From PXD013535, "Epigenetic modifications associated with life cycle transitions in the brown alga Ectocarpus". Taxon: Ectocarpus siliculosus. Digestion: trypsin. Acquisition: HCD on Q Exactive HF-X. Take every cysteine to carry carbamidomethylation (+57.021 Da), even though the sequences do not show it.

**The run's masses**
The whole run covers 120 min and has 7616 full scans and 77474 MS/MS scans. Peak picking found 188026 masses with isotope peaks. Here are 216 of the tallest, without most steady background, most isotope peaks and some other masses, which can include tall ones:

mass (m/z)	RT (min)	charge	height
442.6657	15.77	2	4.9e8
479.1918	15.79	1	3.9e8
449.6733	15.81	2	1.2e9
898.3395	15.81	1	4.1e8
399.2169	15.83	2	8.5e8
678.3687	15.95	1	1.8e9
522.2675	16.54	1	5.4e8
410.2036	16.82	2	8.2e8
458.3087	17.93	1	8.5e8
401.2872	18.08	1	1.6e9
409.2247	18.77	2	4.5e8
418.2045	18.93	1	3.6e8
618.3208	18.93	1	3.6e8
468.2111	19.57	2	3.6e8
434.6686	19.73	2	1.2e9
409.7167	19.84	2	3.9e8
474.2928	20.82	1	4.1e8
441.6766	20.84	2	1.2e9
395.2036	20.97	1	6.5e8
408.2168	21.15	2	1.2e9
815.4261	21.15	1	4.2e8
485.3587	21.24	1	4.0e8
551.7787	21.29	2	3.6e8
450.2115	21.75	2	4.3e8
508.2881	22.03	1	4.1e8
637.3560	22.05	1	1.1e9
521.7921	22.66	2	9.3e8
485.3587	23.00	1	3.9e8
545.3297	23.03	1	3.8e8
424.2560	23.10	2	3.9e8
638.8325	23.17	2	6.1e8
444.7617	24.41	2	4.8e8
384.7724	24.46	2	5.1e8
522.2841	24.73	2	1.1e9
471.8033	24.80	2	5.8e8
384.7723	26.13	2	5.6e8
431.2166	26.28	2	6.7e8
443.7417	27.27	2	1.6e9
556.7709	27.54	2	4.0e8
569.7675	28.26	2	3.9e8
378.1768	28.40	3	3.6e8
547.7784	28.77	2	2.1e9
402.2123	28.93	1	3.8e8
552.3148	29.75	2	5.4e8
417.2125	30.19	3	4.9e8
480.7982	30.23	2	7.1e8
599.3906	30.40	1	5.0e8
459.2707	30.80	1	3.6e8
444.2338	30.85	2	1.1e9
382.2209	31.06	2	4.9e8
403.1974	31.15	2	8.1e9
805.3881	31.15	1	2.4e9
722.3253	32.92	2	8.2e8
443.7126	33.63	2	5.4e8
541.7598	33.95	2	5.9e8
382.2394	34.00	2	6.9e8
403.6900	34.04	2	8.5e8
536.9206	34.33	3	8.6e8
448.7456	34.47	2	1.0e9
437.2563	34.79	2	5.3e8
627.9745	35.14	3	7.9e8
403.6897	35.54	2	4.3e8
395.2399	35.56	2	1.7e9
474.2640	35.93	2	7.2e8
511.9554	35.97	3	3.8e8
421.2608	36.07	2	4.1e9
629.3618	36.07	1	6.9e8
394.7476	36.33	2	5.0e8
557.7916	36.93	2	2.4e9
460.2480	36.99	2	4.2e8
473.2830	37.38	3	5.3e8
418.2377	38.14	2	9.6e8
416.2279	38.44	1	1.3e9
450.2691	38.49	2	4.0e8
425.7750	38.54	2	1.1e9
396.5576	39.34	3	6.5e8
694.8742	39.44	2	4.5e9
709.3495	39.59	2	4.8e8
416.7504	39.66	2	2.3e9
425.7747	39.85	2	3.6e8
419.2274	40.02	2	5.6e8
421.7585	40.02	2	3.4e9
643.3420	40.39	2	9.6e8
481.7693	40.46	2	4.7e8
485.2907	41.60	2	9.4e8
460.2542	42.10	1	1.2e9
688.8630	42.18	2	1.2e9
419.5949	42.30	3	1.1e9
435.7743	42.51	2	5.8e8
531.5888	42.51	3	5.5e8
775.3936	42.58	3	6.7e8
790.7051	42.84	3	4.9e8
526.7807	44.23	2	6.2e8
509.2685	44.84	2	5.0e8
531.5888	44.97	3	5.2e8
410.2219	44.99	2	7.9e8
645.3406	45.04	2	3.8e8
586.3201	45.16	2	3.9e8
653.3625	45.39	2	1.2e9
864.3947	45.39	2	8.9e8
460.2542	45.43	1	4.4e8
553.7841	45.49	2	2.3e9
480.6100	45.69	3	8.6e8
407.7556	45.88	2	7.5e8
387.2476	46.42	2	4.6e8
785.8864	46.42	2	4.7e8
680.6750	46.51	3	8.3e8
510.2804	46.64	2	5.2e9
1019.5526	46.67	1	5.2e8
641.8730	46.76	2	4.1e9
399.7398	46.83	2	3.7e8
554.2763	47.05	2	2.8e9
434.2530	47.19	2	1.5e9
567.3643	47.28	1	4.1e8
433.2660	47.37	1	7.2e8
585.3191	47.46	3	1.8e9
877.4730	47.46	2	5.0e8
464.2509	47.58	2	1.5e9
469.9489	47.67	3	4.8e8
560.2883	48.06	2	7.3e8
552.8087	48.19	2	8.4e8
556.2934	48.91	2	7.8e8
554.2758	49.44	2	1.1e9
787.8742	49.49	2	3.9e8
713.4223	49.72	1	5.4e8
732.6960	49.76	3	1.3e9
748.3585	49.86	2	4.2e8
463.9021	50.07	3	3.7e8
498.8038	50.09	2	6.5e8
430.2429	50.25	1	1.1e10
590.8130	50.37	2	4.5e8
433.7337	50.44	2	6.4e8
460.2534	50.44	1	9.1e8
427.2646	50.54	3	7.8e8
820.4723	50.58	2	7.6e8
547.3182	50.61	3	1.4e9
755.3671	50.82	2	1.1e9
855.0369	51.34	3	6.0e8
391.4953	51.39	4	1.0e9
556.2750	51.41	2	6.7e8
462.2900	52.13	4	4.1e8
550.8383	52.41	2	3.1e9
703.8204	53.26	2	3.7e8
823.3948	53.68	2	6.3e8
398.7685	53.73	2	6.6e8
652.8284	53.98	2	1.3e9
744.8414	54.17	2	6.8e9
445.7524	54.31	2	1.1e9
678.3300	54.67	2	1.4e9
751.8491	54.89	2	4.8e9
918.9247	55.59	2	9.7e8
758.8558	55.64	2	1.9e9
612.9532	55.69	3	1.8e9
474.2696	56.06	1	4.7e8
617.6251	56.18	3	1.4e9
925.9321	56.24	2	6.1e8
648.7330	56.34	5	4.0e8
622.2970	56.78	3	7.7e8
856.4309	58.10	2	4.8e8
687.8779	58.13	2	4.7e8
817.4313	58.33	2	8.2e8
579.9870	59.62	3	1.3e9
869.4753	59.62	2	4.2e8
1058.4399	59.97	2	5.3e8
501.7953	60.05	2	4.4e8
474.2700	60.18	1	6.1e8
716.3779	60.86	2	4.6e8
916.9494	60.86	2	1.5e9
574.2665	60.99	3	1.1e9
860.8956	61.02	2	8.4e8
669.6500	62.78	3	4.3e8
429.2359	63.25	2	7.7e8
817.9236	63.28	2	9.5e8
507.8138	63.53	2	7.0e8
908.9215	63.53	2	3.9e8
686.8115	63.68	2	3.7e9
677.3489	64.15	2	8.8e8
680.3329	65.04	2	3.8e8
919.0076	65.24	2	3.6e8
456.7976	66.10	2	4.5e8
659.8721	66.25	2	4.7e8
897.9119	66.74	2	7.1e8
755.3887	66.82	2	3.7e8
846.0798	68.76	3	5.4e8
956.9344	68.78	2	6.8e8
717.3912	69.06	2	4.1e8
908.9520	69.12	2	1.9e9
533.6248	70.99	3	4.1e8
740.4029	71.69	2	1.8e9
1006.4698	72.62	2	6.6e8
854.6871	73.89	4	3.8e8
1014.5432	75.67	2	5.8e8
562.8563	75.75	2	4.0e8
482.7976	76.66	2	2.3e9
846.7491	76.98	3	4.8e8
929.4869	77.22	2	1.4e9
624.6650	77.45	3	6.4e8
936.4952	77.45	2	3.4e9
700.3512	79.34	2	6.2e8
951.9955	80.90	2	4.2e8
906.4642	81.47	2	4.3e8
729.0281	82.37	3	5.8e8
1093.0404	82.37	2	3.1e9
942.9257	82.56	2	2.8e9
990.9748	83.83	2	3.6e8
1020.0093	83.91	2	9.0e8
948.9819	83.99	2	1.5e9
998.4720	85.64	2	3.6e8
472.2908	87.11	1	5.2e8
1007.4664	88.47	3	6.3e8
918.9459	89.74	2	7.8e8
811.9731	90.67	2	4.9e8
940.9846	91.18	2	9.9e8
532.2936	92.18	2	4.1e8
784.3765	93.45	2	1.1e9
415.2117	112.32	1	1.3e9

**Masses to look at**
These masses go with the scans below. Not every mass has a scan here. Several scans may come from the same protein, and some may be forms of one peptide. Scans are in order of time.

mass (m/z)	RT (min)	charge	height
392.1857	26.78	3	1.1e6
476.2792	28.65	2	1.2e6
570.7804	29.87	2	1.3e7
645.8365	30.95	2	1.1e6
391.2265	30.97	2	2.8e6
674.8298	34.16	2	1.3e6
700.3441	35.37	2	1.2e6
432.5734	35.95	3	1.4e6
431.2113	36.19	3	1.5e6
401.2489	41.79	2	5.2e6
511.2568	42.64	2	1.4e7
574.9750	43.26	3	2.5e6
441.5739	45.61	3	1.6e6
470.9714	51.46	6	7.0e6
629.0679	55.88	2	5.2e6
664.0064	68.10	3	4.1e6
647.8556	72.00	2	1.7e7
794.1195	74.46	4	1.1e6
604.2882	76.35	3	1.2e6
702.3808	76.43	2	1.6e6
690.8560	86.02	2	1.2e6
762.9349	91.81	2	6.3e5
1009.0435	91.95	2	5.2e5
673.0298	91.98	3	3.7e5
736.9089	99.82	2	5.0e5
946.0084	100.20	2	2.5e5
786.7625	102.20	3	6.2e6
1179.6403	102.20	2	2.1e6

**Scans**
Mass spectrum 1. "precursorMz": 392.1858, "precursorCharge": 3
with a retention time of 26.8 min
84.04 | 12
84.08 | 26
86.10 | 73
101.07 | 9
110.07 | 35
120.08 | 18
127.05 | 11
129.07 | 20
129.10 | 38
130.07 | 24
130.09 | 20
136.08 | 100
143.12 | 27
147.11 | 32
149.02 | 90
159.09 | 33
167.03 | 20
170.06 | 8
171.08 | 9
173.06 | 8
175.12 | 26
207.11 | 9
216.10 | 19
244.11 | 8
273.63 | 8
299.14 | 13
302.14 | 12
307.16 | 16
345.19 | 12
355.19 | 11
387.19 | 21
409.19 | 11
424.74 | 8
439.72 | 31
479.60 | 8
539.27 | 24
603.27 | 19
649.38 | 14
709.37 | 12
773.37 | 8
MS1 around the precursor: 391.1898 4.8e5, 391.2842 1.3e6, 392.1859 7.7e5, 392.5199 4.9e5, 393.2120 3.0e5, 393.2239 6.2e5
Peak identities: y1 (175.12), y3 (409.19), y4++ (273.63), y5 (603.27), y5++ (302.14), y7 (773.37), y7++ (387.19), b2 (216.10), y3-CH4SO (345.19), y5-CH4SO (539.27), y7-CH4SO (709.37), y7-CH4SO++ (355.19), L/I immonium (86.10), H immonium (110.07), W immonium (159.09)
Interpretation: TNWGIGHSM[Oxidation]R [high, 99%]
Source protein: Photosystem I P700 chlorophyll a apoprotein A1 (psaA, D1J7A3)

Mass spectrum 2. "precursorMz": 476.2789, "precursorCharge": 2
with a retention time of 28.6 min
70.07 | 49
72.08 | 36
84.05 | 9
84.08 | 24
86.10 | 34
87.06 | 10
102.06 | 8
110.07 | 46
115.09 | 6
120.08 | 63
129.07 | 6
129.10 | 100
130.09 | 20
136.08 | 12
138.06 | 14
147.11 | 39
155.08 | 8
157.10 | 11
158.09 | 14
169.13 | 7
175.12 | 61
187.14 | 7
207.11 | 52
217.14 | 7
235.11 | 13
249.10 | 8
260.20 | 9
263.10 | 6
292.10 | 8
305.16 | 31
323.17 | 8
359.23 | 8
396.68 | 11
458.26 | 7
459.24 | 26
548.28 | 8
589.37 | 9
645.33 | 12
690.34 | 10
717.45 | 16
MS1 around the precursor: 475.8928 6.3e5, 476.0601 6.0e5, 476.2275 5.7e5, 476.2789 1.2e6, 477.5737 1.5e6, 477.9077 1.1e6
Peak identities: y1 (147.11), y2 (260.20), y6 (717.45), y6++ (359.23), b2 (235.11), y1-H2O (129.10), y1-NH3 (130.09), a2 (207.11), internal KETV (458.26), V immonium (72.08), E-H2O immonium (84.05), K-NH3 immonium (84.08), L/I immonium (86.10), E immonium (102.06), F immonium (120.08)
Interpretation: SFKETVLK [fairly high, 90%]
Source protein: Disulfide-isomerase A6 (Esi_0538_0004, D8LPV5)

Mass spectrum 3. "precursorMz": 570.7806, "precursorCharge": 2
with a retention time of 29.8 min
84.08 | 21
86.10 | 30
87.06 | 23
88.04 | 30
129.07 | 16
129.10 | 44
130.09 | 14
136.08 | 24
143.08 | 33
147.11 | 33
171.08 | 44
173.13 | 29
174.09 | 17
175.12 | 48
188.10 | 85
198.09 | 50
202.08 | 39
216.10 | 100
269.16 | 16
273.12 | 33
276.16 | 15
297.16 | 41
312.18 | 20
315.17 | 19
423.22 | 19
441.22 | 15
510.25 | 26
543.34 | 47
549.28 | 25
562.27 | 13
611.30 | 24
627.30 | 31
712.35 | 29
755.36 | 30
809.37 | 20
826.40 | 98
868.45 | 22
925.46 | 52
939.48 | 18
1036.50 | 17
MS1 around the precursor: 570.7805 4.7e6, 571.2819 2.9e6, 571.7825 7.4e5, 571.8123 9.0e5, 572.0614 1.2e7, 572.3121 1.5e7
Peak identities: y1 (147.11), y2 (276.16), y3 (423.22), y4 (510.25), y5 (611.30), y6 (712.35), y7 (826.40), y8 (925.46), b2 (216.10), b3 (315.17), y1-H2O (129.10), y1-NH3 (130.09), y7-NH3 (809.37), b2-H2O (198.09), b3-H2O (297.16), a1 (87.06), a2 (188.10), K-NH3 immonium (84.08)
Interpretation: NTVNTTSFEK [high, 99%]
Source protein: Photosystem I P700 chlorophyll a apoprotein A1 (psaA, D1J7A3)

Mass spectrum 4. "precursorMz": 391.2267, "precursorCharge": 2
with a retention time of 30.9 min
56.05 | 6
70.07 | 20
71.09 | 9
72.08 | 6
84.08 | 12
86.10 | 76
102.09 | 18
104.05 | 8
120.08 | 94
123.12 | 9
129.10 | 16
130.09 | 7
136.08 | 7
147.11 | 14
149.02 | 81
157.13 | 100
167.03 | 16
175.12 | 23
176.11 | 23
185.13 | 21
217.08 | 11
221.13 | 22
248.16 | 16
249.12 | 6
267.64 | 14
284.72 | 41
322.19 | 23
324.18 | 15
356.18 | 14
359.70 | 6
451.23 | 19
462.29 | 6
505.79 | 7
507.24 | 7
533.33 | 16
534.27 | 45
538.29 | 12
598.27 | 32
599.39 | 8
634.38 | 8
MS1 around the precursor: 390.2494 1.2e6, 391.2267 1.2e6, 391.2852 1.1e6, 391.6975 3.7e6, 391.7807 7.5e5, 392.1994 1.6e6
Peak identities: y1 (147.11), y2 (248.16), y4 (462.29), y5 (533.33), y6 (634.38), b2 (249.12), y1-H2O (129.10), y1-NH3 (130.09), a2 (221.13), K-NH3 immonium (84.08), L/I immonium (86.10), F immonium (120.08)
Interpretation: FTATITK [high, 99%]
Source protein: Mitochondrial glycoprotein (Esi_0455_0007, D7G1P8)

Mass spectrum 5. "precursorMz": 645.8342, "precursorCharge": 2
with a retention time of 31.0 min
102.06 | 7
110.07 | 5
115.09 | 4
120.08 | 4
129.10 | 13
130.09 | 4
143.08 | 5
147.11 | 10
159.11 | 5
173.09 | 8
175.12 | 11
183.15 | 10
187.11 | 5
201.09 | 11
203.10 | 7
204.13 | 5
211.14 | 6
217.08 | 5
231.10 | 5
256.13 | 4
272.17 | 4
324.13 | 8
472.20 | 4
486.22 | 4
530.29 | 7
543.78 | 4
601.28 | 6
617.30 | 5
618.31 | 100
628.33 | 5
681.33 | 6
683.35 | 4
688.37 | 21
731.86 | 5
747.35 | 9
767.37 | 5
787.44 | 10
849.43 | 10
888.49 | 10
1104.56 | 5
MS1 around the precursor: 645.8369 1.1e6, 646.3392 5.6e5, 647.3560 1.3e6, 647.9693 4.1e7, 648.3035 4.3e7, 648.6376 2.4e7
Peak identities: y1 (175.12), y6 (688.37), y7 (787.44), y8 (888.49), y10 (1104.56), b2 (187.11), y10-H2O++ (543.78), b3-H2O (256.13), b5-H2O (486.22), a2 (159.11), E immonium (102.06)
Interpretation: VSSETVGNQTLR [fairly high, 90%]
Source protein: TFIIE beta domain-containing protein (Esi_0379_0028, D7FZN3)

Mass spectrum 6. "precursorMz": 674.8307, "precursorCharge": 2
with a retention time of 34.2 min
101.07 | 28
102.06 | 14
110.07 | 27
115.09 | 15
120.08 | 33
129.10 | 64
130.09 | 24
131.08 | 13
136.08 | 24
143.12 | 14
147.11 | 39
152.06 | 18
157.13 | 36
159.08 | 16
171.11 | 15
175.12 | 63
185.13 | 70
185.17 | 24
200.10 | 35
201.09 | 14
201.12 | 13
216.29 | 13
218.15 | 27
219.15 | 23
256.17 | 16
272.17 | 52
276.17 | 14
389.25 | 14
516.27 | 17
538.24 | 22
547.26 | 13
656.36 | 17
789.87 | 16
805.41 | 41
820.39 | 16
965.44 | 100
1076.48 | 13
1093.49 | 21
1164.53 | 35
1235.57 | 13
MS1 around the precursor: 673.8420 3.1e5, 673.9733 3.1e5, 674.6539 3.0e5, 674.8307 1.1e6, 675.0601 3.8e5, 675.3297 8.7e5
Peak identities: y1 (175.12), y2 (276.17), y3 (389.25), y7 (805.41), y8 (965.44), y9 (1093.49), y9++ (547.26), y10 (1164.53), y11 (1235.57), b2 (185.13), b3 (256.17), y9-H2O++ (538.24), a2 (157.13), internal GT-CO (131.08), internal GT (159.08), internal AQ (200.10), Q immonium (101.07), E immonium (102.06)
Interpretation: IAAQCEGTELTR [high, 99%]
Source protein: Dnm1, dynamin-related GTPase involved in mitochondrial division (Dnm1, D7FVF0)

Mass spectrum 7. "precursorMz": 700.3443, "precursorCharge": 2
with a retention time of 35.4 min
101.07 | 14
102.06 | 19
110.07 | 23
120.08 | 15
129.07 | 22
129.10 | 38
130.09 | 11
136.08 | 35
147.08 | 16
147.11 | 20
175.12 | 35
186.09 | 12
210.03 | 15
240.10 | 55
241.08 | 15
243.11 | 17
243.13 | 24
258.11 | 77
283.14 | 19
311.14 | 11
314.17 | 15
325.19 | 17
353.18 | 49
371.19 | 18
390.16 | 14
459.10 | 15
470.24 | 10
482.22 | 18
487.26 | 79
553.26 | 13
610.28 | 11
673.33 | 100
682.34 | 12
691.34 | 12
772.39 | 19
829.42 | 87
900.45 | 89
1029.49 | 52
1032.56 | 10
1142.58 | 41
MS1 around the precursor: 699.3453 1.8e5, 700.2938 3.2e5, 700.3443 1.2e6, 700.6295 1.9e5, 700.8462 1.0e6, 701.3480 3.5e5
Peak identities: y1 (175.12), y4 (487.26), y6 (673.33), y7 (772.39), y8 (829.42), y9 (900.45), y10 (1029.49), y11 (1142.58), b2 (258.11), b3 (371.19), y4-NH3 (470.24), b2-H2O (240.10), b2-NH3 (241.08), b3-H2O (353.18), b4-H2O (482.22), b5-H2O (553.26), b6-H2O (610.28), a1 (102.06), parent-H2O++ (691.34), internal AG (129.07), internal LE (243.13), internal LEA (314.17), Q immonium (101.07)
Interpretation: EQLEAGVGEPSQR [high, 99%]
Source protein: aspartate--tRNA ligase (ASPRS, D7FL56)

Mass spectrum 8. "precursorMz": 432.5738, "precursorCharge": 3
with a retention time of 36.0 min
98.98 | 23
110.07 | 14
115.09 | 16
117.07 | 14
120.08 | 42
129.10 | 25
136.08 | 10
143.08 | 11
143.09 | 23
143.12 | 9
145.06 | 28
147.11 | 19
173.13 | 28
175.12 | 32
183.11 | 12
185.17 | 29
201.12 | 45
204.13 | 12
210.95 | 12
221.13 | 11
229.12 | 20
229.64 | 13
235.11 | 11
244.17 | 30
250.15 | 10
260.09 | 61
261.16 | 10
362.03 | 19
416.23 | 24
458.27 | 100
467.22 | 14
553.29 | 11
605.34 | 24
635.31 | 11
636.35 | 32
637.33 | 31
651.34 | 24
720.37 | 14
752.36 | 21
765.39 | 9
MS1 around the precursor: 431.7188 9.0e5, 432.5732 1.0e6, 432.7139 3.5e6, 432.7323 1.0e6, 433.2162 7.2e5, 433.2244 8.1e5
Peak identities: y1 (175.12), y4 (416.23), y5 (553.29), b2 (143.08), a2 (115.09), H immonium (110.07)
Interpretation: AAVTSLSIHPSGR [fairly high, 90%]
Source protein: Uncharacterized protein (Esi_0046_0121, D7G200)
Likely also present: SGDFPSVR (2+), giving b2 (145.06), b3 (260.09), y4 (458.27), y5 (605.34), y6 (720.37)

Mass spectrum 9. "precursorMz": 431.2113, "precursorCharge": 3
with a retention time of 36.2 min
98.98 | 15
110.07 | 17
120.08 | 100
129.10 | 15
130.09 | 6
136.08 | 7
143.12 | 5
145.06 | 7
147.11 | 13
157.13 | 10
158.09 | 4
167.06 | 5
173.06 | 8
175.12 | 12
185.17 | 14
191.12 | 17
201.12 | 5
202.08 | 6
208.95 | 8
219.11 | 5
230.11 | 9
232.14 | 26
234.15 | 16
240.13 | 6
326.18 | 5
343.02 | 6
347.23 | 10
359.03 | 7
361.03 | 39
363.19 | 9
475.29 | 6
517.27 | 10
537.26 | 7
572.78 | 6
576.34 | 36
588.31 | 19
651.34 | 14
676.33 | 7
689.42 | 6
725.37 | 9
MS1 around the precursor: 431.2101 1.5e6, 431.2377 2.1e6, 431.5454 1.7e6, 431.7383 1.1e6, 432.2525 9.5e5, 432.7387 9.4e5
Peak identities: y1 (175.12), y2 (232.14), y5 (517.27), y6 (588.31), y7 (725.37), y7++ (363.19), y10++ (537.26), y11++ (572.78), b2 (219.11), y1-NH3 (158.09), a2 (191.12), internal SN (202.08), H immonium (110.07), F immonium (120.08)
Interpretation: FASNFHAAVDGR [high, 99%]
Source protein: Dnm1, dynamin-related GTPase involved in mitochondrial division (Dnm1, D7FVF0)
Likely also present: DGLTQLSK (2+), giving y1 (147.11), b2 (173.06), y2 (234.15), y3 (347.23), y4 (475.29), y5 (576.34), y6 (689.42)

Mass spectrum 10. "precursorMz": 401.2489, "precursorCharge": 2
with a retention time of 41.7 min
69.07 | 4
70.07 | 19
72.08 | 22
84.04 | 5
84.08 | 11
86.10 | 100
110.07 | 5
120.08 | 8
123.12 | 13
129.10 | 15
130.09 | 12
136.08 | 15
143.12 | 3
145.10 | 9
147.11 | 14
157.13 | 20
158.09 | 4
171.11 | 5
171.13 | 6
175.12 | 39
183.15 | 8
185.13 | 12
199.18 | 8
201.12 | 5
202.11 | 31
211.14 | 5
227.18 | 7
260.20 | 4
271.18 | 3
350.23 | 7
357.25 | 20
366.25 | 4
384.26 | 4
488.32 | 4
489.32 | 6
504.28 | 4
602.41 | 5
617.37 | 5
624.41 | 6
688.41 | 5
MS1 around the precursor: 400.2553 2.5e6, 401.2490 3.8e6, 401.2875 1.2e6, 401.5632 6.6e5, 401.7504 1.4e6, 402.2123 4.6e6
Peak identities: y1 (147.11), y2 (260.20), y3 (357.25), y4 (504.28), y5 (617.37), y6 (688.41), b2 (185.13), y1-H2O (129.10), y1-NH3 (130.09), y6-CH4SO (624.41), a2 (157.13), internal PI-CO (183.15), internal PI (211.14), P immonium (70.07), K-NH3 immonium (84.08), L/I immonium (86.10)
Interpretation: IAIM[Oxidation]PIK [high, 99%]
Source protein: Photosystem I P700 chlorophyll a apoprotein A1 (psaA, D1J7A3)

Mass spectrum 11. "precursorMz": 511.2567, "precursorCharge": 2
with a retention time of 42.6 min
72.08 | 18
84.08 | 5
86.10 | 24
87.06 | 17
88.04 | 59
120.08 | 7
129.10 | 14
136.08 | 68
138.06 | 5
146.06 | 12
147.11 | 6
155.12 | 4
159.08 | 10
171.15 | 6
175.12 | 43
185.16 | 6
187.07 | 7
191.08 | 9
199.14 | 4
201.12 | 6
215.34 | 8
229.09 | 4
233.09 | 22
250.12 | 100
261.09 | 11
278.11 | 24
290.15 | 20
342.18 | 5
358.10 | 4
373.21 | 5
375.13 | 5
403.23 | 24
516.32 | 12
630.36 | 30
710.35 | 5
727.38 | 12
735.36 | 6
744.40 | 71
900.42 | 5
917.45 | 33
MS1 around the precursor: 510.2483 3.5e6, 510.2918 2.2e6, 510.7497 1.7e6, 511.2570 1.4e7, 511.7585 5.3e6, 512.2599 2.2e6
Peak identities: y1 (175.12), y2 (290.15), y3 (403.23), y4 (516.32), y5 (630.36), y6 (744.40), b2 (278.11), y6-NH3 (727.38), b2-NH3 (261.09), b3-NH3 (375.13), a1 (87.06), a2 (250.12), internal NN (229.09), internal NNL (342.18), L/I immonium (86.10), D immonium (88.04), Y immonium (136.08)
Interpretation: NYNNLLDR [high, 99%]
Source protein: Photosystem I P700 chlorophyll a apoprotein A1 (psaA, D1J7A3)

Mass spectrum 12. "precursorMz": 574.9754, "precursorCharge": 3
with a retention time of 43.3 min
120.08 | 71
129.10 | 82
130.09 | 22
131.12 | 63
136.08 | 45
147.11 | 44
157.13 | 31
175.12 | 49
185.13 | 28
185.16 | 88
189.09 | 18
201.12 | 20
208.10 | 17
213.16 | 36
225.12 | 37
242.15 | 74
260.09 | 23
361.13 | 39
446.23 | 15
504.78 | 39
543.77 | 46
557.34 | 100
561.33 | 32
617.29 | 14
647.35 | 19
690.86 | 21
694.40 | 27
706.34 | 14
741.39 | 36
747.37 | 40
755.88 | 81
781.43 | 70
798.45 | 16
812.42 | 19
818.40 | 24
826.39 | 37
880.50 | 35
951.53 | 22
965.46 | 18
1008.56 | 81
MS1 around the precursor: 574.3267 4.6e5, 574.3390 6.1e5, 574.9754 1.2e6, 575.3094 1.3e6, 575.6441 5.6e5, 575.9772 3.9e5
Against scan 3, the neutral mass is about 582.36 Da heavier. Shared peaks include scan 3's y1 and y7. Shifted by that mass: that scan's b2 to 798.45 (b7 here).
Peak identities: y1 (147.11), y7 (826.39), y12++ (706.34), y13++ (755.88), y14++ (812.42), b2 (213.16), b7 (798.45), y1-H2O (129.10), y1-NH3 (130.09), y13-NH3++ (747.37), a2 (185.16), F immonium (120.08)
Interpretation: VLVDRNTVNTTSFEK [fairly high, 90%]
Source protein: Photosystem I P700 chlorophyll a apoprotein A1 (psaA, D1J7A3)

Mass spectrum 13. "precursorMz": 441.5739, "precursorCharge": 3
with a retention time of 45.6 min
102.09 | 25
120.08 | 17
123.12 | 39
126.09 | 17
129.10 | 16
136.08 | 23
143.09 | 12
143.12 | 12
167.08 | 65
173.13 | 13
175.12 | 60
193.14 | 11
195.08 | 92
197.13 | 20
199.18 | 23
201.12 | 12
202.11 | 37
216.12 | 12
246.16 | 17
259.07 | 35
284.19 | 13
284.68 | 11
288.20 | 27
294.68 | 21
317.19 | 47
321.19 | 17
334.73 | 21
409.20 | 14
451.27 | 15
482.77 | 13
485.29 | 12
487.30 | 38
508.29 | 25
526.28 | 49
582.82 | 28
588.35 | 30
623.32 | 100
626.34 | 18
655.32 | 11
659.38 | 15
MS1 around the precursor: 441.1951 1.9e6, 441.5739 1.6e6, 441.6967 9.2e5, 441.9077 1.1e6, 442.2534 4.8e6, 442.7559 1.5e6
Peak identities: y1 (175.12), y7++ (482.77), y8++ (526.28), y9++ (582.82), y10++ (626.34), Y immonium (136.08)
Interpretation: ASLSYLEEVRR [fairly high, 90%]
Source protein: Nucleolar GTP-binding protein 1 (Nog1, D7FIR4)

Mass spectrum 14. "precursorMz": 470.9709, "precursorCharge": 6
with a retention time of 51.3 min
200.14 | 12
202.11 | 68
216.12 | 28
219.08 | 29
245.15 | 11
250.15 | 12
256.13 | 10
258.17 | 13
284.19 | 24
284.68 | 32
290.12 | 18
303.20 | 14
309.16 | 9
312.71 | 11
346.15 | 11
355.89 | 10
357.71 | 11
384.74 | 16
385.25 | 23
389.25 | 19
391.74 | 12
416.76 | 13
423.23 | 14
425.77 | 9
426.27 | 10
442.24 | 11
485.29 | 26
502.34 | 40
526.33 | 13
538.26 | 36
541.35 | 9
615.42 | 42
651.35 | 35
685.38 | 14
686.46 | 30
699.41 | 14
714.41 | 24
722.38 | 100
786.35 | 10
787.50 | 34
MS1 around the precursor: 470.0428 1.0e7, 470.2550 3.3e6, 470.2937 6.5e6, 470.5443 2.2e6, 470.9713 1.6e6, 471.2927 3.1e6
Peak identities: nothing assigned
Interpretation: no confident match
Seems to contain ions of: SMAIDFTR (2+), giving b2 (219.08), b3 (290.12), y3 (423.23), y4 (538.26), y5 (651.35), y6 (722.38)

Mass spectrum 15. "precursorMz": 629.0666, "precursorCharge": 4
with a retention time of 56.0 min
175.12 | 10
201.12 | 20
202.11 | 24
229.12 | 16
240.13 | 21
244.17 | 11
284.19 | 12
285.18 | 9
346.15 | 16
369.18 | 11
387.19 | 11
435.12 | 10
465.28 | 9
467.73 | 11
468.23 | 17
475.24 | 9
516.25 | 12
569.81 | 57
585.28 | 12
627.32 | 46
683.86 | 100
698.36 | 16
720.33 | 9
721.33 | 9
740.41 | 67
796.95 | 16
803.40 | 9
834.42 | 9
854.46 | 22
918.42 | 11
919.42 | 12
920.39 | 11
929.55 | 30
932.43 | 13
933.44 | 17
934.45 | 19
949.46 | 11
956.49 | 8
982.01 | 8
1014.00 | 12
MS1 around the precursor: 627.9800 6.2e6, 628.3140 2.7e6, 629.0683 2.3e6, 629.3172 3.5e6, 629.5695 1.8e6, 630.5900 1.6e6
Peak identities: nothing assigned
Interpretation: unidentified

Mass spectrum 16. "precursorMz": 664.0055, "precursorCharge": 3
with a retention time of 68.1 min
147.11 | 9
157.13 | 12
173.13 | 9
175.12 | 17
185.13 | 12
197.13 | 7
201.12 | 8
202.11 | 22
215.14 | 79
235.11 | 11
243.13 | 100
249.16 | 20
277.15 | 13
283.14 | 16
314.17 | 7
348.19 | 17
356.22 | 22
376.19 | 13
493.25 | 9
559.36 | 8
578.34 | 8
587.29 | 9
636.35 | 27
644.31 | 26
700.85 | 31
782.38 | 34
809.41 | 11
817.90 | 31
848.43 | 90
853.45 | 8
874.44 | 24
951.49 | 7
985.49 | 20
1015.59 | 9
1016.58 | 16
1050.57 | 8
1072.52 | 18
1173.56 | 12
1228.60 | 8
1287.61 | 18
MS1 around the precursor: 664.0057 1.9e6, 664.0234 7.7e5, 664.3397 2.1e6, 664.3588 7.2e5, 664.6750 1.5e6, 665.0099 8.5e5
Peak identities: y1 (175.12), y4 (376.19), y6 (636.35), y8 (848.43), y9 (985.49), y9++ (493.25), y10 (1072.52), y11 (1173.56), y11++ (587.29), y12 (1287.61), y12++ (644.31), y13++ (700.85), y14++ (782.38), y15++ (817.90), y16++ (874.44), b2 (243.13), b3 (356.22), a2 (215.14), internal LA-CO (157.13), internal LA (185.13), internal AY (235.11), internal YI-CO (249.16), internal YI (277.15), internal ELA (314.17), internal LAY (348.19)
Interpretation: LELAYINTSHPDFIGGSR [high, 99%]
Source protein: Dnm1, dynamin-related GTPase involved in mitochondrial division (Dnm1, D7FVF0)

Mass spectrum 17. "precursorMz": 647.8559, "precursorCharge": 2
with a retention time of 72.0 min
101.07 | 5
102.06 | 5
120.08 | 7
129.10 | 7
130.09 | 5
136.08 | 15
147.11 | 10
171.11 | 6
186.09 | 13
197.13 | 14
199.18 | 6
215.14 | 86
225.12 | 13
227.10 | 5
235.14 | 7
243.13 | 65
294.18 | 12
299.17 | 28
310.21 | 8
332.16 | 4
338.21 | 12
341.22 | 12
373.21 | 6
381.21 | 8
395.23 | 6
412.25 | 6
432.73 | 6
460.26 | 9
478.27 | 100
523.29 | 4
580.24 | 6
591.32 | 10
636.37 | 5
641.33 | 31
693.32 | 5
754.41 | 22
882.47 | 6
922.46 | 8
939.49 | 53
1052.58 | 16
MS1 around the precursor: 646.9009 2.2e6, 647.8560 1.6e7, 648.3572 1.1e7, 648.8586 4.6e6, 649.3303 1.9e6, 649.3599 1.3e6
Peak identities: y1 (147.11), y2 (294.18), y3 (381.21), y4 (478.27), y5 (641.33), y6 (754.41), y7 (882.47), y8 (939.49), y9 (1052.58), b2 (243.13), y1-H2O (129.10), y1-NH3 (130.09), y4-H2O (460.26), y7-H2O++ (432.73), y8-NH3 (922.46), b2-H2O (225.12), b3-H2O (338.21), b4-H2O (395.23), b5-H2O (523.29), b6-H2O (636.37), a1 (102.06), a2 (215.14), internal IG (171.11), internal GQ (186.09), internal IGQ (299.17), internal PSF (332.16), internal LIGQ (412.25), Q immonium (101.07), F immonium (120.08), Y immonium (136.08)
Interpretation: ELIGQLYPSFK [high, 99%]
Source protein: Photosystem I P700 chlorophyll a apoprotein A1 (psaA, D1J7A3)

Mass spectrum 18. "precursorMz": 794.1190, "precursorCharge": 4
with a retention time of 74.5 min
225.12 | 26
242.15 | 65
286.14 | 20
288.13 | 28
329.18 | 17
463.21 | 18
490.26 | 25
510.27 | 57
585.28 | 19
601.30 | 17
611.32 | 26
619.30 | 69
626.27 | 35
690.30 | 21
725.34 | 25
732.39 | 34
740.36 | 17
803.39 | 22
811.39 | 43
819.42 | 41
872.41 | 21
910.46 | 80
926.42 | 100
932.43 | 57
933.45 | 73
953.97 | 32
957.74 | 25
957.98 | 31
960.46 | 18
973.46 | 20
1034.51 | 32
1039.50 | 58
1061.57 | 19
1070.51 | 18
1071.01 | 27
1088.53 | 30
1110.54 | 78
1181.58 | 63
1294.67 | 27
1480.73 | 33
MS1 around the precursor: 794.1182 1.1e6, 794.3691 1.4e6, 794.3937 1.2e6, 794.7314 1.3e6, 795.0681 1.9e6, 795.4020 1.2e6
Peak identities: y4 (490.26), y5 (619.30), y6 (732.39), y7 (819.42), y9 (1034.51), b3-H2O (286.14)
Interpretation: TTTWIWNLHADAHDFDSQTNSLEEVSR [low, 60%]
Source protein: Photosystem I P700 chlorophyll a apoprotein A1 (psaA, D1J7A3), if the peptide is right
Likely also present: LQSFSPELGELAAIDAETPHEK (3+), giving b2 (242.15), b3 (329.18), y4 (510.27), y5 (611.32), y6 (740.36), y7 (811.39), y8 (926.42), y9 (1039.50), b10 (1088.53), y10 (1110.54), y11 (1181.58), y12 (1294.67), y14 (1480.73)

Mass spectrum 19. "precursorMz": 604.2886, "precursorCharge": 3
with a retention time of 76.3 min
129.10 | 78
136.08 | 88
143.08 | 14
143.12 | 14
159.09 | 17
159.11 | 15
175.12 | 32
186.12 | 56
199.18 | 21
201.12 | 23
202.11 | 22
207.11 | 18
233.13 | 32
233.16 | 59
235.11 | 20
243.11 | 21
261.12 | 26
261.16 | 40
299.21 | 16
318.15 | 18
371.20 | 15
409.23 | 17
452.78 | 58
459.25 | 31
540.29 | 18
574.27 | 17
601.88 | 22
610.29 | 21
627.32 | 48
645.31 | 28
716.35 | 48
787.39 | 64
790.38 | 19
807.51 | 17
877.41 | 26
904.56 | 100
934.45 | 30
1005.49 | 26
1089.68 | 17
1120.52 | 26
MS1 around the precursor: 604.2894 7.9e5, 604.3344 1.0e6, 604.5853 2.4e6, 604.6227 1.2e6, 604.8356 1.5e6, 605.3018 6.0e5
Peak identities: y1 (175.12), y3 (459.25), y4 (574.27), y5 (645.31), y6 (716.35), y7 (787.39), y8 (934.45), y9 (1005.49), y10 (1120.52), b3 (243.11), b9 (877.41)
Interpretation: GGQTSFLDAFAAADHFR [high, 99%]
Source protein: TauD/TfdA-like domain-containing protein (Esi_0350_0001, D7FYZ1)
Likely also present: VSMYNDEIFIIGKPPILLHSK (4+), giving b3 (318.15), y3 (371.20), y7 (807.51), y8 (904.56), y10 (1089.68)

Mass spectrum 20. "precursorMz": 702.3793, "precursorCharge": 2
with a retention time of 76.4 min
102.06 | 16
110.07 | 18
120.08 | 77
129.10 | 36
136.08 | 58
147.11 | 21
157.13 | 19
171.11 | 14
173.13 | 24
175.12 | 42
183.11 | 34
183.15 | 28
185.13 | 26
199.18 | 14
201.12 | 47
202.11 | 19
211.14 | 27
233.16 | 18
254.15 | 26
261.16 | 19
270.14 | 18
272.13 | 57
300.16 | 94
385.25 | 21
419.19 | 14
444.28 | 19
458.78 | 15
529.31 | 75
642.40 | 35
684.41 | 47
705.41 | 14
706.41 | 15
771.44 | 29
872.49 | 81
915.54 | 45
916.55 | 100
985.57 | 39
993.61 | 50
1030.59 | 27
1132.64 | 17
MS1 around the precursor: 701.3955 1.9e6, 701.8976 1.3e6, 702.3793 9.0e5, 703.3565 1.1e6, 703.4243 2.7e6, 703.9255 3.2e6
Peak identities: y1 (175.12), y5 (529.31), y6 (642.40), y7 (771.44), y8 (872.49), y9 (985.57), y10 (1132.64), b3 (272.13), b4 (419.19), E immonium (102.06), F immonium (120.08)
Interpretation: GDVFLTELPGSIR [high, 99%]
Source protein: TFIIE beta domain-containing protein (Esi_0379_0028, D7FZN3)

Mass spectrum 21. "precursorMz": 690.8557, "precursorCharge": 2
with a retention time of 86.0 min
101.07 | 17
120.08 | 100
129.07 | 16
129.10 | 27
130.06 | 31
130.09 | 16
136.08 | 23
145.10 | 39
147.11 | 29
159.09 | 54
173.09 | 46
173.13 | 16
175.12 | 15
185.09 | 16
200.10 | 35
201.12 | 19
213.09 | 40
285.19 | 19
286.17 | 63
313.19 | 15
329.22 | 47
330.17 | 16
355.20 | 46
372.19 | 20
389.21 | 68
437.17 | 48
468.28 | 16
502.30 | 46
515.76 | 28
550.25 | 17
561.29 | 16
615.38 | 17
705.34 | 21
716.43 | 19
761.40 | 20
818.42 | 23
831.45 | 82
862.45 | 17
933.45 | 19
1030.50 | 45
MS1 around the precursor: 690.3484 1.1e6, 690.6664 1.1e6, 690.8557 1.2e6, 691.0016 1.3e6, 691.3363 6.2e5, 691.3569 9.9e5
Peak identities: nothing assigned
Interpretation: no confident match
Seems to contain ions of: AGALMTLSSWSTTSLEDVAK (3+), giving b2 (129.07), y1 (147.11), b3 (200.10), b4 (313.19), y5 (561.29), y7 (761.40), y8 (862.45)

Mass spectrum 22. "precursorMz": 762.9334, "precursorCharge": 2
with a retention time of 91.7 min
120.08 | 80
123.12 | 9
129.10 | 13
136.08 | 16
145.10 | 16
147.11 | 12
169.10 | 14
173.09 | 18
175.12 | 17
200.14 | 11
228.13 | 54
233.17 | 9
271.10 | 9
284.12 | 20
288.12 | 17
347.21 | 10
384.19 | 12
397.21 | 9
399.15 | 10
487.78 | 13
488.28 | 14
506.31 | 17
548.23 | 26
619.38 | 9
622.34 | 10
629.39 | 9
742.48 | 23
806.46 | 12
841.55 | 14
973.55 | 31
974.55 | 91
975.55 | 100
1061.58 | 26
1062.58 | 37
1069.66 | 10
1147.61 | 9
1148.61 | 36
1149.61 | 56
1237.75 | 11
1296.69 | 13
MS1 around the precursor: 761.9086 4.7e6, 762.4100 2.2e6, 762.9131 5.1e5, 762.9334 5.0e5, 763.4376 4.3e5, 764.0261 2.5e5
Peak identities: y1 (147.11), y6 (629.39), y7 (742.48), y8 (841.55), y10 (1069.66), y12 (1237.75), y12++ (619.38), b2 (173.09), b3 (288.12), y1-H2O (129.10), y2-H2O (200.14), a2 (145.10)
Interpretation: TADPADLVLQLGLAK [high, 99%]
Source protein: Maf-like protein (Esi_0019_0082, D8LH84)
Likely also present: GGLFSSPAALDAFLR (2+), giving y1 (175.12), b3 (228.13), y4 (506.31), y9 (973.55), y11 (1147.61)

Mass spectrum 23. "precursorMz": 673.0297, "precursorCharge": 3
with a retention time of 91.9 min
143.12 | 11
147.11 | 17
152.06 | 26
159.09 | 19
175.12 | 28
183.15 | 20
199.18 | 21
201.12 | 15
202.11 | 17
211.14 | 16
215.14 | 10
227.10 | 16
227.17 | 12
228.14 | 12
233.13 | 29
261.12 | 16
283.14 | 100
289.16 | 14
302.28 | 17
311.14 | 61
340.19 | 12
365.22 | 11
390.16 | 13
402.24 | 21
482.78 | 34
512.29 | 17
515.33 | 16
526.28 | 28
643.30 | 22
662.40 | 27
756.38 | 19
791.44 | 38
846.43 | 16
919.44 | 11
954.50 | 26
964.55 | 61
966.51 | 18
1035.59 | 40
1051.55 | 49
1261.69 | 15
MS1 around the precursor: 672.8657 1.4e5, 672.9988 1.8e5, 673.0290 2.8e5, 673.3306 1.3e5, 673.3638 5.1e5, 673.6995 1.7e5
Peak identities: y1 (175.12), y2 (289.16), y3 (402.24), y4 (515.33), y5 (662.40), y6 (791.44), y7 (954.50), y8 (1051.55), y8++ (526.28), y10 (1261.69), b3 (228.14), b7 (643.30), b8 (756.38), internal EIP (340.19), internal PYE (390.16)
Interpretation: AGVASQEIPLPYEFIINR [high, 99%]
Source protein: Photosystem I P700 chlorophyll a apoprotein A1 (psaA, D1J7A3)

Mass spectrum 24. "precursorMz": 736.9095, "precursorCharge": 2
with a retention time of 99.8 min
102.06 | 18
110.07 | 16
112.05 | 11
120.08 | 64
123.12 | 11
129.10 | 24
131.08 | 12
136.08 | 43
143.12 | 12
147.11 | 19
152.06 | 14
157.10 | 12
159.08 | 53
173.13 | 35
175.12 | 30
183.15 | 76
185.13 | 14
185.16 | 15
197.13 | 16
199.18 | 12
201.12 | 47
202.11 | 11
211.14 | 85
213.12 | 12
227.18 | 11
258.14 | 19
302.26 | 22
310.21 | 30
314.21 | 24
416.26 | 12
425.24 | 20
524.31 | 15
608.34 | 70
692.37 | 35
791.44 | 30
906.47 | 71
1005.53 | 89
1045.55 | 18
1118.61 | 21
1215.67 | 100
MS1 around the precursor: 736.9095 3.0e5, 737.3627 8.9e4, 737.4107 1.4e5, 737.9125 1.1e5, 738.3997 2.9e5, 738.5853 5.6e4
Peak identities: y1 (175.12), y4 (416.26), y6 (692.37), y7 (791.44), y8 (906.47), y9 (1005.53), y10 (1118.61), y11 (1215.67), y11++ (608.34), b2 (159.08), b3 (258.14), a2 (131.08), internal PL-CO (183.15), internal AL (185.13), internal VP (197.13), internal PL (211.14), internal VPL (310.21), internal PLVD (425.24), internal PLVDV (524.31), E immonium (102.06), F immonium (120.08)
Interpretation: SAVPLVDVFEALGR [high, 99%]
Source protein: Putative: silimar to centromere/kinetochore protein zw10 homolog (Esi_0020_0083, D8LHV9)

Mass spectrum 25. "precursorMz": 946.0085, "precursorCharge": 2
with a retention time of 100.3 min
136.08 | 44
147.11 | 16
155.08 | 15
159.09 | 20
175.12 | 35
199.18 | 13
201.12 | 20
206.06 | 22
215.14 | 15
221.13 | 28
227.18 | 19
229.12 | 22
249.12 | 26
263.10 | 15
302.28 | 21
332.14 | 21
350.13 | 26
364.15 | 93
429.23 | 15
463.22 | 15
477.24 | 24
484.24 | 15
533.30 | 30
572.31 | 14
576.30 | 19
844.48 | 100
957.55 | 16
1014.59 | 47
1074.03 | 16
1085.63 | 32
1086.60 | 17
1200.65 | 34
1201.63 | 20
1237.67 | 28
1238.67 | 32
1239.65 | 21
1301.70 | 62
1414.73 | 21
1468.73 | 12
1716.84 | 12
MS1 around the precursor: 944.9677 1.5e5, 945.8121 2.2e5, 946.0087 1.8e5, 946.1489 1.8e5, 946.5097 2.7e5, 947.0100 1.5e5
Peak identities: y1 (147.11), y5 (533.30), y8 (844.48), y10 (1014.59), y11 (1085.63), y12 (1200.65), y13 (1301.70), b2 (249.12), b3 (364.15), b4 (477.24), b5-H2O (572.31), a2 (221.13), internal LL-CO (199.18), internal DL-CO (201.12), internal LT (215.14), internal LL (227.18), internal DL (229.12), internal FD (263.10), internal PTIGD (484.24)
Interpretation: TFDLLTDAGLPTIGDLTK [high, 99%]
Source protein: Uncharacterized protein (Esi_0098_0050, D7G9G4)

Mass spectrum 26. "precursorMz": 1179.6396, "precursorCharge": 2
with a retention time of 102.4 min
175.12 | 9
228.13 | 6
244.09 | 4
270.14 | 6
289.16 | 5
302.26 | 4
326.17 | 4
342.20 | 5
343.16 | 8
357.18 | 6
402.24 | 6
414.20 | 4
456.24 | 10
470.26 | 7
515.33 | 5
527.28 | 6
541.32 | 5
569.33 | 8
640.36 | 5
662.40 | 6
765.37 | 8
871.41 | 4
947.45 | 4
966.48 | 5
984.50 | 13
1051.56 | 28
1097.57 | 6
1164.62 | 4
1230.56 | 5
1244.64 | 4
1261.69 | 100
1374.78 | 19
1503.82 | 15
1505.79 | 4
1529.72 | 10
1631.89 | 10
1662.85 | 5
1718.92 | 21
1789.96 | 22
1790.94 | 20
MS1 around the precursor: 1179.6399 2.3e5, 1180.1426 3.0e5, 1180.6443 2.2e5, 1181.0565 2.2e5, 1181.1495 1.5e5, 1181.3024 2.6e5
Against scan 23, this peptide measures about 341.20 Da heavier. Recurring here: that scan's y1, y2, y3, y4, y5, y8 and y10. Shifted by that mass: that scan's b3 to 569.33 (b6 here), b7 to 984.50 (b10 here), b8 to 1097.57 (b11 here).
Peak identities: y1 (175.12), y2 (289.16), y3 (402.24), y4 (515.33), y5 (662.40), y8 (1051.56), y9 (1164.62), y10 (1261.69), y11 (1374.78), y12 (1503.82), y13 (1631.89), y14 (1718.92), y15 (1789.96), b3 (342.20), b5 (470.26), b6 (569.33), b7 (640.36), b10 (984.50), b11 (1097.57), b10-H2O (966.48), internal IN (228.13), internal DAG (244.09), internal DAGV (343.16), internal LDAG (357.18)
Interpretation: LLDAGVASQEIPLPYEFIINR [high, 99%]
Source protein: Photosystem I P700 chlorophyll a apoprotein A1 (psaA, D1J7A3)

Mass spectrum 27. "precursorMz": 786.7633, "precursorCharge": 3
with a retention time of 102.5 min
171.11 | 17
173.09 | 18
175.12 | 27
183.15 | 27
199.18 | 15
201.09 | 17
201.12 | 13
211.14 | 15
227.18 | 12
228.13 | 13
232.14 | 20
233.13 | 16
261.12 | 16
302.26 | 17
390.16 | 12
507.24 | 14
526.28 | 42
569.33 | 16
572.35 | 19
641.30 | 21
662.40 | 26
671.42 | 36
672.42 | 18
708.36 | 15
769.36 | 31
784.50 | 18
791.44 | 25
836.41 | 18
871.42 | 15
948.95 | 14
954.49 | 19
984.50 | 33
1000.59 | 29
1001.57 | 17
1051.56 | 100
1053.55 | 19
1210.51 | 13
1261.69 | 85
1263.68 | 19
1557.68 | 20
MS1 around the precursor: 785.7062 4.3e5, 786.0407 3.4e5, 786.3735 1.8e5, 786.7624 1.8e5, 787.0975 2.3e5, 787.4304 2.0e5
The same neutral mass as scan 26, at another charge and at about the same time. Shared peaks include scan 26's b6, b10, y1, y5, y8 and y10.
Peak identities: y1 (175.12), y5 (662.40), y6 (791.44), y7 (954.49), y8 (1051.56), y8++ (526.28), y10 (1261.69), b2 (227.18), b6 (569.33), b10 (984.50), a2 (199.18), internal VA (171.11), internal IP-CO (183.15), internal IP (211.14), internal IN (228.13), internal PY-CO (233.13), internal PY (261.12), internal PYE (390.16)
Interpretation: LLDAGVASQEIPLPYEFIINR [fairly high, 90%]
Source protein: Photosystem I P700 chlorophyll a apoprotein A1 (psaA, D1J7A3)

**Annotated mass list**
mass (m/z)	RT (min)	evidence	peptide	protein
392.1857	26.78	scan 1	TNWGIGHSM[Oxidation]R	psaA
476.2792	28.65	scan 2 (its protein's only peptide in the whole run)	SFKETVLK	Disulfide-isomerase A6 (D8LPV5) (rests on one peptide)
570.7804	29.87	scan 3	NTVNTTSFEK	psaA
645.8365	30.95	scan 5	VSSETVGNQTLR	TFIIE beta domain-containing protein (D7FZN3)
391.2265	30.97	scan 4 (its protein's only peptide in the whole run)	FTATITK	Mitochondrial glycoprotein (D7G1P8) (rests on one peptide)
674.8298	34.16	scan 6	IAAQCEGTELTR	Dnm1
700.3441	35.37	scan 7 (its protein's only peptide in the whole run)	EQLEAGVGEPSQR	ASPRS (rests on one peptide)
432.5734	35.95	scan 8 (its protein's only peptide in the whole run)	AAVTSLSIHPSGR	Uncharacterized protein (D7G200) (rests on one peptide)
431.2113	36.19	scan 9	FASNFHAAVDGR	Dnm1
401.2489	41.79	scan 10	IAIM[Oxidation]PIK	psaA
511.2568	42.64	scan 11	NYNNLLDR	psaA
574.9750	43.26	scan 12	VLVDRNTVNTTSFEK	psaA
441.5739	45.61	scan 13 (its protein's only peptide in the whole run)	ASLSYLEEVRR	Nog1 (rests on one peptide)
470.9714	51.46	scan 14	unknown	-
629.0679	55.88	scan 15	unknown	-
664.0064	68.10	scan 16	LELAYINTSHPDFIGGSR	Dnm1
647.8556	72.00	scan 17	ELIGQLYPSFK	psaA
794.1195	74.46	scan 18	TTTWIWNLHADAHDFDSQTNSLEEVSR (uncertain)	psaA, if the peptide is right
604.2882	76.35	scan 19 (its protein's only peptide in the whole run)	GGQTSFLDAFAAADHFR	TauD/TfdA-like domain-containing protein (D7FYZ1) (rests on one peptide)
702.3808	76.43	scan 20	GDVFLTELPGSIR	TFIIE beta domain-containing protein (D7FZN3)
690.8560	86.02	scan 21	unknown	-
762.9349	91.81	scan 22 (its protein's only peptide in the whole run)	TADPADLVLQLGLAK	Maf-like protein (D8LH84) (rests on one peptide)
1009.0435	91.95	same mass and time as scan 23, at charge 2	AGVASQEIPLPYEFIINR	psaA
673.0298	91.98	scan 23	AGVASQEIPLPYEFIINR	psaA
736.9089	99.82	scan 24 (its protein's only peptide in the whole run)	SAVPLVDVFEALGR	Putative: silimar to centromere/kinetochore protein zw10 homolog (D8LHV9) (rests on one peptide)
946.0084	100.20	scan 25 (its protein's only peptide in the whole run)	TFDLLTDAGLPTIGDLTK	Uncharacterized protein (D7G9G4) (rests on one peptide)
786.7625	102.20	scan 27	LLDAGVASQEIPLPYEFIINR	psaA
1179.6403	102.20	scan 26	LLDAGVASQEIPLPYEFIINR	psaA

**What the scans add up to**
- Scans 1, 3, 10, 11, 12, 17, 23, 26 and 27: 8 peptides of Photosystem I P700 chlorophyll a apoprotein A1 (psaA, D1J7A3). These scans cover residues 12-26, 225-256, 312-321, 420-427 and 519-525 of its 750 residues. Scan 18 may belong here too.
- Scans 5 and 20: 2 peptides of TFIIE beta domain-containing protein (Esi_0379_0028, D7FZN3). These scans cover residues 191-203 and 236-247 of its 263 residues.
- Scans 6, 9 and 16: 3 peptides of Dnm1, dynamin-related GTPase involved in mitochondrial division (Dnm1, D7FVF0). These scans cover residues 438-449, 543-554 and 587-604 of its 847 residues.